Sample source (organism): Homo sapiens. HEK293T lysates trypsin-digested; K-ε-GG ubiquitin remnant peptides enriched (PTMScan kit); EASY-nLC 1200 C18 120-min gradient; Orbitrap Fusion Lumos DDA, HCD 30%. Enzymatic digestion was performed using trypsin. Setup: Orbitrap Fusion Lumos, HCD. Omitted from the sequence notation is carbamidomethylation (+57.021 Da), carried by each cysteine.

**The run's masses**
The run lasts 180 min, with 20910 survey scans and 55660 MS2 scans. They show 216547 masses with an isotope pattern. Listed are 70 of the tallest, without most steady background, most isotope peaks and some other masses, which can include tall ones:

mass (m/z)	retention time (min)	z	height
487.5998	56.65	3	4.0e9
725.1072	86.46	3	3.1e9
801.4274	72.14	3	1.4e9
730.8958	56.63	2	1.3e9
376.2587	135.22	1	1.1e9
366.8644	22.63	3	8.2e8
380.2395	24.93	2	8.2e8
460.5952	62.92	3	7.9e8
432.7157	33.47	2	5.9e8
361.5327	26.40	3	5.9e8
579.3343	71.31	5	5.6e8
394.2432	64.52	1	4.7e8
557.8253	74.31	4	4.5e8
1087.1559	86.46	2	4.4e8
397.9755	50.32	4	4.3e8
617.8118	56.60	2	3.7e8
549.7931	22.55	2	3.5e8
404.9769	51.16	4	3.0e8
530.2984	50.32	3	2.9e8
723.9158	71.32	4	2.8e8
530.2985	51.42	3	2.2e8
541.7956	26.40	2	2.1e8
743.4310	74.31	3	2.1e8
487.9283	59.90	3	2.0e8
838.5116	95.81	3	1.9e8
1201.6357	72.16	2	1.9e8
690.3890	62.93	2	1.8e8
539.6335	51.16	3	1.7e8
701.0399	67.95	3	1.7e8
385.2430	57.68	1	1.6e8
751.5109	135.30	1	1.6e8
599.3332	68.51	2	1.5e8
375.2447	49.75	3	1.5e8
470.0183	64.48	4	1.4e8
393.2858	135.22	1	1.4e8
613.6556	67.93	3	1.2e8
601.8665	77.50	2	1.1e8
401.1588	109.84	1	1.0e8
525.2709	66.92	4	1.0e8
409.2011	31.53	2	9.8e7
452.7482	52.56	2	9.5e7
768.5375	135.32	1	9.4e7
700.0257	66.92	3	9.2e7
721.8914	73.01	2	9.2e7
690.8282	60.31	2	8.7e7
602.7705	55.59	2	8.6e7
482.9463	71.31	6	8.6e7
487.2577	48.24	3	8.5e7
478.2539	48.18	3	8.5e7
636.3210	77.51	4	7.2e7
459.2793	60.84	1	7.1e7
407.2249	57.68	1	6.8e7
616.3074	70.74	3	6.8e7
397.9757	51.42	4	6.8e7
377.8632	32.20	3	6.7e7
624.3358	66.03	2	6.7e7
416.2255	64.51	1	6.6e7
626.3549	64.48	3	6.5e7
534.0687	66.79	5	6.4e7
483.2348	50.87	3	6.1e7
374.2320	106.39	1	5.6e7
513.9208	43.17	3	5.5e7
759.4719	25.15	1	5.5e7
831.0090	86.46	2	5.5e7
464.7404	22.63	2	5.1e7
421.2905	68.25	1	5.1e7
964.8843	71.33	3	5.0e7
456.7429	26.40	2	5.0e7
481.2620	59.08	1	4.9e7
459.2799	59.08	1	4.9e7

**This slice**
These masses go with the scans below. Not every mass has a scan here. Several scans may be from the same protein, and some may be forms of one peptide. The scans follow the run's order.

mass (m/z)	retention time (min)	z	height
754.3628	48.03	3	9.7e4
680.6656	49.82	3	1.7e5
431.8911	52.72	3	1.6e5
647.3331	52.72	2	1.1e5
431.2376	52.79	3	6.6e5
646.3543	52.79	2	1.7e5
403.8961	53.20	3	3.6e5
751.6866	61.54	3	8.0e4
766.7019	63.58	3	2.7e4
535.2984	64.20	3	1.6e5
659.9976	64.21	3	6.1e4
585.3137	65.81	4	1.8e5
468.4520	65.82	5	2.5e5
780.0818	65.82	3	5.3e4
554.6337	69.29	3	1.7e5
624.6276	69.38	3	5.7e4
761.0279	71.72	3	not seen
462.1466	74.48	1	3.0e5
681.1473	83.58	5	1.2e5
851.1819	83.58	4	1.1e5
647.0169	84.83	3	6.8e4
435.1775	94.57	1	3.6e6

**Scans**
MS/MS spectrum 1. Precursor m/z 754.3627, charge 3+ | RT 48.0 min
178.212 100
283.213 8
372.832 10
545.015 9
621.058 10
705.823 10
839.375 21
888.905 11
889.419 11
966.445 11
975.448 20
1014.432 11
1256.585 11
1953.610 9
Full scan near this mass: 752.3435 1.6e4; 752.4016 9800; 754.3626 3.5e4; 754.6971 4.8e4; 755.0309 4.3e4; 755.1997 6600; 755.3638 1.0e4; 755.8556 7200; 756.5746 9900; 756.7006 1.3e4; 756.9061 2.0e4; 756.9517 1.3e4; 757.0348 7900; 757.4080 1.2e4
Best match: ALQATVGNSYK(gg)CNAEEHVR
Conf.: possible, 60%
Other possibilities: other (possible, 40%)
Source protein: Lysosome-associated membrane glycoprotein 1 (LAMP1, P11279), if the peptide is right
Fragment matches:
| m/z | ion |
|---|---|
| 839.375 | y13(2+) |
| 888.905 | y14(2+) |
| 966.445 | y16-17(2+) |
| 1014.432 | y8 |
| 1256.585 | y9 |

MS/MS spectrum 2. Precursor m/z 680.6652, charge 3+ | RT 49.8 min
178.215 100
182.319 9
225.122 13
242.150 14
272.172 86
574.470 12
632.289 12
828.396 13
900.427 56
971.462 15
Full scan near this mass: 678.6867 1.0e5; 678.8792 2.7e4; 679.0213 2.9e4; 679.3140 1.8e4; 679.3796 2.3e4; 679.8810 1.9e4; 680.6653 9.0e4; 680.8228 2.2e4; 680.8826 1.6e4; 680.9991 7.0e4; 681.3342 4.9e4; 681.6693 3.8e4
Best match: LQAEEQQK(gg)APGEVMDPR
Conf.: probable, 90%
Source protein: Vang-like protein 1 (VANGL1, Q8TAA9)
Fragment matches:
| m/z | ion |
|---|---|
| 225.122 | b2-17 |
| 242.150 | b2 |
| 272.172 | y2 |
| 900.427 | y8 |
| 971.462 | y9 |

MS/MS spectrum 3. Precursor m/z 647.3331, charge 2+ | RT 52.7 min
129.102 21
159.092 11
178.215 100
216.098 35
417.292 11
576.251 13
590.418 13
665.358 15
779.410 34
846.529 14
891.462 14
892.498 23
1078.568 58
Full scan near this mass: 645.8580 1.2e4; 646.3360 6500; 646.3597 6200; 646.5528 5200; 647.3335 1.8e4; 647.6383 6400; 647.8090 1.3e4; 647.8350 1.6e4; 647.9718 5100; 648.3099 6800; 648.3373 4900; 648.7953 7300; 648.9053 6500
Best match: SQWLNEK(gg)FK
Conf.: probable, 95%
Source protein: Glutathione S-transferase Mu 2 (GSTM2, P28161) (or a close relative)
Fragment matches:
| m/z | ion |
|---|---|
| 129.102 | y1-18 |
| 159.092 | imm W |
| 216.098 | b2 |
| 665.358 | y4 |
| 779.410 | y5 |
| 892.498 | y6 |
| 1078.568 | y7 |

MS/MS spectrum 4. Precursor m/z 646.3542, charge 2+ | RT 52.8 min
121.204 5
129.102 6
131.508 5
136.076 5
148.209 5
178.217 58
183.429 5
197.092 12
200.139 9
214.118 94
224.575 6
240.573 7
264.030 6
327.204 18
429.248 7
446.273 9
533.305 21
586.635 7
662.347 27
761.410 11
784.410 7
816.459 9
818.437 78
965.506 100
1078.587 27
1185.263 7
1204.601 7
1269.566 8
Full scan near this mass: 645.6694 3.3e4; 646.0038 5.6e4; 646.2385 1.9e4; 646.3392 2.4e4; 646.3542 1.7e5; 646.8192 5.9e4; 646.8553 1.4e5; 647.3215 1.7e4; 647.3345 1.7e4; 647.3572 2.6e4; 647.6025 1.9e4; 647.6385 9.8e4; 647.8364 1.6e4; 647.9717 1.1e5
Best match: VNIFGVESGK(gg)K
Conf.: confident, 98%
Source protein: Superkiller complex protein 8 (SKIC8, Q9GZS3)
Fragment matches:
| m/z | ion |
|---|---|
| 129.102 | y1-18 |
| 197.092 | b2-17 |
| 214.118 | b2 |
| 327.204 | b3 |
| 429.248 | y3-17 |
| 446.273 | y3 |
| 533.305 | y4 |
| 662.347 | y5 |
| 761.410 | y6 |
| 818.437 | y7 |
| 965.506 | y8 |
| 1078.587 | y9 |

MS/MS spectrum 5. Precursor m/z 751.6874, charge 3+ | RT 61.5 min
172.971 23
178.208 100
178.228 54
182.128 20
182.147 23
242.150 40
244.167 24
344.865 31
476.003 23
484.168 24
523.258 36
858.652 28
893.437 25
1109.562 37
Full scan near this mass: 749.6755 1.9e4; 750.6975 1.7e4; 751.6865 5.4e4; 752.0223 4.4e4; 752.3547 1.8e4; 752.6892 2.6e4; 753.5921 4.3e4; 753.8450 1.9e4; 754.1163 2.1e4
Best match: LQATGEK(gg)EEMEELQAYNR
Conf.: possible, 60%
Other possibilities: other (possible, 40%)
Source protein: Adenylate cyclase type 6 (ADCY6, O43306), if the peptide is right
Fragment matches:
| m/z | ion |
|---|---|
| 242.150 | b2 |
| 523.258 | y4 |
| 893.437 | y7 |

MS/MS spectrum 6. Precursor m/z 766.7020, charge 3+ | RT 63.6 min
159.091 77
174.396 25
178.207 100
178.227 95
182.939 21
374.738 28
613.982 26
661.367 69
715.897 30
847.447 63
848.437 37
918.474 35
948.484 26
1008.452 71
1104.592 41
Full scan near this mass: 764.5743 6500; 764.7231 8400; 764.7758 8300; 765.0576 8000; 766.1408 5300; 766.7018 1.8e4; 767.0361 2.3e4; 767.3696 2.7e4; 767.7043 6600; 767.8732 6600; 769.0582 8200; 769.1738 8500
Best match: QEQAHDDAIWSVAWGTNK(gg)K
Conf.: probable, 85%
Other possibilities: other (unlikely, 15%)
Source protein: Superkiller complex protein 8 (SKIC8, Q9GZS3)
Fragment matches:
| m/z | ion |
|---|---|
| 159.091 | imm W |
| 661.367 | y5 |
| 847.447 | y6 |
| 918.474 | y7 |
| 1008.452 | b9 |
| 1104.592 | y9 |

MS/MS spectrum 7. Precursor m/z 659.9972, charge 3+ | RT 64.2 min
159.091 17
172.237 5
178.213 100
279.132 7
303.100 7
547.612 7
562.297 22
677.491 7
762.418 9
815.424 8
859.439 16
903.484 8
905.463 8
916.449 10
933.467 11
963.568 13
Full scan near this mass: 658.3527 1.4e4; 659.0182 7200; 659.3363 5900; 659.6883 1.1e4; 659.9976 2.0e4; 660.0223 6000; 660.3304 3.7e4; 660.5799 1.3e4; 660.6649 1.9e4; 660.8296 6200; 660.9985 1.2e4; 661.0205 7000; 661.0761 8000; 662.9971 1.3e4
Best match: K(gg)PQYDIWGNTVNVSSR
Conf.: probable, 90%
Source protein: Adenylate cyclase type 6 (ADCY6, O43306)
Fragment matches:
| m/z | ion |
|---|---|
| 159.091 | imm W |
| 562.297 | y5 |
| 762.418 | y7 |
| 859.439 | b6 |
| 916.449 | y9-17 |
| 933.467 | y9 |

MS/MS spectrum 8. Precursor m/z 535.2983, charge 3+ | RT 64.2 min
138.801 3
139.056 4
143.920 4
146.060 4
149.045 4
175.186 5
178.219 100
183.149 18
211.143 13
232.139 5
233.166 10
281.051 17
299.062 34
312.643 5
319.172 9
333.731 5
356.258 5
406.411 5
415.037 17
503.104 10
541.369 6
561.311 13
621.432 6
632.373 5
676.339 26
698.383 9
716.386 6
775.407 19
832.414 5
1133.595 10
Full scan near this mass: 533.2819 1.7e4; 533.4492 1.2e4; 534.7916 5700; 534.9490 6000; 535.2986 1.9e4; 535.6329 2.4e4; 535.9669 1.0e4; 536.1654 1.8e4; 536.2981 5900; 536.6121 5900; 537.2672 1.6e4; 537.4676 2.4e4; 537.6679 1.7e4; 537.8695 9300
Best match: PIFISGTIVDK(gg)SGR
Conf.: confident, 99%
Source protein: Methionine synthase (MTR, Q99707)
Fragment matches:
| m/z | ion |
|---|---|
| 183.149 | a2 |
| 211.143 | b2 |
| 232.139 | y2 |
| 319.172 | y3 |
| 561.311 | y4 |
| 676.339 | y5 |
| 698.383 | b7-18 |
| 716.386 | b7 |
| 775.407 | y6 |
| 1133.595 | y10 |

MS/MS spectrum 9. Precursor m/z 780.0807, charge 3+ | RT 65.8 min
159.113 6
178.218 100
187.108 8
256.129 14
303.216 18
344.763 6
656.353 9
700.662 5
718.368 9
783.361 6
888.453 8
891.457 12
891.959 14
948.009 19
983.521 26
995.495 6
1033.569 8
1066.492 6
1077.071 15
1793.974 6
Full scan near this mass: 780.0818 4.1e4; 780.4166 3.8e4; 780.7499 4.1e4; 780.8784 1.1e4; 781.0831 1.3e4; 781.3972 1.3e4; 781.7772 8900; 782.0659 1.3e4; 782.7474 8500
Best match: VSSVALCK(gg)LLQHGINADDKR
Conf.: probable, 90%
Source protein: Importin-9 (IPO9, Q96P70)
Fragment matches:
| m/z | ion |
|---|---|
| 159.113 | a2 |
| 187.108 | b2 |
| 256.129 | b3-18 |
| 303.216 | y2 |
| 888.453 | y8 |
| 891.457 | y14(2+) |
| 891.959 | y14(2+) iso1 |
| 948.009 | y15(2+) |
| 983.521 | y16(2+) |

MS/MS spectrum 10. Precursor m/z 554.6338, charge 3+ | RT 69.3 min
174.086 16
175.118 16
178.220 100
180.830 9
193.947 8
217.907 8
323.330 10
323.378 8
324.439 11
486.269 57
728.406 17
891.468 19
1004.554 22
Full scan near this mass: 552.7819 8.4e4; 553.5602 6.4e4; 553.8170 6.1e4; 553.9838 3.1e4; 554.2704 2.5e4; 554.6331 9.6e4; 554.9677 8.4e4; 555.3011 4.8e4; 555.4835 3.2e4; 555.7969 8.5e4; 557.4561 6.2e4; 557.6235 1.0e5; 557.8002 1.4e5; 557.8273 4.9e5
Best match: NSLETLLYK(gg)PVDR
Conf.: probable, 90%
Source protein: Breakpoint cluster region protein (BCR, P11274)
Fragment matches:
| m/z | ion |
|---|---|
| 174.086 | a2 |
| 175.118 | y1 |
| 486.269 | y4 |
| 728.406 | y5 |
| 891.468 | y6 |
| 1004.554 | y7 |

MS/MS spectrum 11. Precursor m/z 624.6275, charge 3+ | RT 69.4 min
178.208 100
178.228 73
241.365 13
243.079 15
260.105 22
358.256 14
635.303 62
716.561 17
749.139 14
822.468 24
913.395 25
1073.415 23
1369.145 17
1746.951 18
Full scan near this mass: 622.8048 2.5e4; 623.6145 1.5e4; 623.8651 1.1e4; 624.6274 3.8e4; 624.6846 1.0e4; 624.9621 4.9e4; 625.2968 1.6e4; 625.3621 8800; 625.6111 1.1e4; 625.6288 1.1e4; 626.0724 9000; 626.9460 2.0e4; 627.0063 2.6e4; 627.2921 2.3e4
Best match: MQLAK(gg)LCYDPDFEK
Conf.: probable, 90%
Source protein: Glutathione S-transferase Mu 2 (GSTM2, P28161)
Fragment matches:
| m/z | ion |
|---|---|
| 243.079 | b2-17 |
| 260.105 | b2 |
| 635.303 | y5 |
| 913.395 | y7 |
| 1073.415 | y8 |

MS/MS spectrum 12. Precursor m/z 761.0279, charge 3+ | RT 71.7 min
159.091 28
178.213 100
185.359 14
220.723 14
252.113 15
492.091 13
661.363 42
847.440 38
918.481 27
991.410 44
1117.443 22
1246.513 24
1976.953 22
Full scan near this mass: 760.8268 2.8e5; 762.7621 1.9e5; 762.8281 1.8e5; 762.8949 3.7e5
Compared with scan 6, this peptide measures about 17.02 Da lighter. Recurring here: scan 6's y5, y6 and y7. Shifted by that mass: scan 6's b9 to 991.410.
Best match: (pyro)-QEQAHDDAIWSVAWGTNK(gg)K
Conf.: possible, 55%
Other possibilities: other (possible, 45%)
Source protein: Superkiller complex protein 8 (SKIC8, Q9GZS3), if the peptide is right
Fragment matches:
| m/z | ion |
|---|---|
| 159.091 | imm W |
| 661.363 | y5 |
| 847.440 | y6 |
| 918.481 | y7 |
| 991.410 | b9 |
| 1246.513 | b11-18 |

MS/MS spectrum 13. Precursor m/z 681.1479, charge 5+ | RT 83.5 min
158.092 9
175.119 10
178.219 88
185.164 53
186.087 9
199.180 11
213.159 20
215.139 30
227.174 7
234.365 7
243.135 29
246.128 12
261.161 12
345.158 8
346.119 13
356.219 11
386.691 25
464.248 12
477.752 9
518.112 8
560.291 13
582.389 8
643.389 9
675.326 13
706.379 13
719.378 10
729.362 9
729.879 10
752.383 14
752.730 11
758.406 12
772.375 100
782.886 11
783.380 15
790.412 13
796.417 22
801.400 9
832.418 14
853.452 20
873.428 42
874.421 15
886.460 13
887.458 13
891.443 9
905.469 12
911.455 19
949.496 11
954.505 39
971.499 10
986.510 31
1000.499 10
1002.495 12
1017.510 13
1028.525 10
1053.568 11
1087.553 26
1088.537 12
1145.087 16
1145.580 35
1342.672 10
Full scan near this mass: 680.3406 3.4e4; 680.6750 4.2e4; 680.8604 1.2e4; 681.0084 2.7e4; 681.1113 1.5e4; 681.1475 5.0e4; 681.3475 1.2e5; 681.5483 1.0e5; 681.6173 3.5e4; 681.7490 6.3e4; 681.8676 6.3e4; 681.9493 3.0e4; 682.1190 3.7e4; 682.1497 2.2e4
Best match: LVNACLAEELPHIHAFEQK(gg)TLTPDQWAR
Conf.: probable, 90%
Source protein: BolA-like protein 2 (BOLA2, Q9H3K6)
Fragment matches:
| m/z | ion |
|---|---|
| 158.092 | y1-17 |
| 175.119 | y1 |
| 185.164 | a2 |
| 213.159 | b2 |
| 345.158 | int. ACL |
| 346.119 | int. NAC |
| 386.691 | y6(2+) |
| 560.291 | y4 |
| 675.326 | y5 |
| 772.375 | y6 |
| 790.412 | b14-18(2+) |
| 873.428 | y7 |
| 887.458 | y21(3+) |
| 971.499 | y15(2+) |
| 986.510 | y8 |
| 1087.553 | y9 |
| 1145.087 | y18(2+) |
| 1145.580 | y18(2+) iso1 |

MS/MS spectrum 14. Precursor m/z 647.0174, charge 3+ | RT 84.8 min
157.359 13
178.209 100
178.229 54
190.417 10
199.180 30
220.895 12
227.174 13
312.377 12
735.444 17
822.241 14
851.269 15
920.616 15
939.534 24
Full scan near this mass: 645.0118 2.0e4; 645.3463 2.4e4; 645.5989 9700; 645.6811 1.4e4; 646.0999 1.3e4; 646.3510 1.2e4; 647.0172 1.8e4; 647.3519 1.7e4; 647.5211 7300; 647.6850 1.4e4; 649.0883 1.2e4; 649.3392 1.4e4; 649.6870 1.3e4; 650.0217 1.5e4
Best match: LIDEMVGK(gg)GFFLVQTK
Conf.: possible, 60%
Other possibilities: other (possible, 40%)
Source protein: Protein XRP2 (RP2, O75695), if the peptide is right
Fragment matches:
| m/z | ion |
|---|---|
| 199.180 | a2 |
| 227.174 | b2 |
| 735.444 | y6 |
| 939.534 | y8 |

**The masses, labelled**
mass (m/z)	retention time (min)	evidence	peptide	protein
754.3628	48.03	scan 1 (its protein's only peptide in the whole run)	ALQATVGNSYK(gg)CNAEEHVR (uncertain)	LAMP1, if the peptide is right (rests on one peptide)
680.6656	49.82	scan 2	LQAEEQQK(gg)APGEVMDPR	VANGL1
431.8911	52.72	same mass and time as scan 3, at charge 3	SQWLNEK(gg)FK	GSTM2 (or a close relative)
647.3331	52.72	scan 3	SQWLNEK(gg)FK	GSTM2 (or a close relative)
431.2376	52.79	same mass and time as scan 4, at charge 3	VNIFGVESGK(gg)K	SKIC8
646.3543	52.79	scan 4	VNIFGVESGK(gg)K	SKIC8
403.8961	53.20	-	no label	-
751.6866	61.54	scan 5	LQATGEK(gg)EEMEELQAYNR (uncertain)	ADCY6, if the peptide is right
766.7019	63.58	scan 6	QEQAHDDAIWSVAWGTNK(gg)K	SKIC8
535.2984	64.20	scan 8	PIFISGTIVDK(gg)SGR	MTR
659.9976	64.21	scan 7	K(gg)PQYDIWGNTVNVSSR	ADCY6
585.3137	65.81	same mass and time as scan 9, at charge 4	VSSVALCK(gg)LLQHGINADDKR	IPO9
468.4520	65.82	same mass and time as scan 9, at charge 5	VSSVALCK(gg)LLQHGINADDKR	IPO9
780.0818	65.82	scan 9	VSSVALCK(gg)LLQHGINADDKR	IPO9
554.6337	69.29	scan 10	NSLETLLYK(gg)PVDR	BCR
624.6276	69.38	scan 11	MQLAK(gg)LCYDPDFEK	GSTM2
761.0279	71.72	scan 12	(pyro)-QEQAHDDAIWSVAWGTNK(gg)K (uncertain)	SKIC8, if the peptide is right
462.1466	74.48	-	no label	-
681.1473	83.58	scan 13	LVNACLAEELPHIHAFEQK(gg)TLTPDQWAR	BOLA2
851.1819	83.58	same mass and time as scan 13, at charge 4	LVNACLAEELPHIHAFEQK(gg)TLTPDQWAR	BOLA2
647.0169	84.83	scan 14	LIDEMVGK(gg)GFFLVQTK (uncertain)	RP2, if the peptide is right
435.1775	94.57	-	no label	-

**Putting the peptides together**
- Scans 3 and 11: 2 peptides of Glutathione S-transferase Mu 2 (GSTM2, P28161). These scans cover residues 44-52 and 109-122 of its 218 residues. 1 of the peptides could also come from a close relative.
- Scans 4 and 6: 2 peptides of Superkiller complex protein 8 (SKIC8, Q9GZS3). These scans cover residues 11-29 and 130-140 of its 305 residues. Scan 12 may belong here too.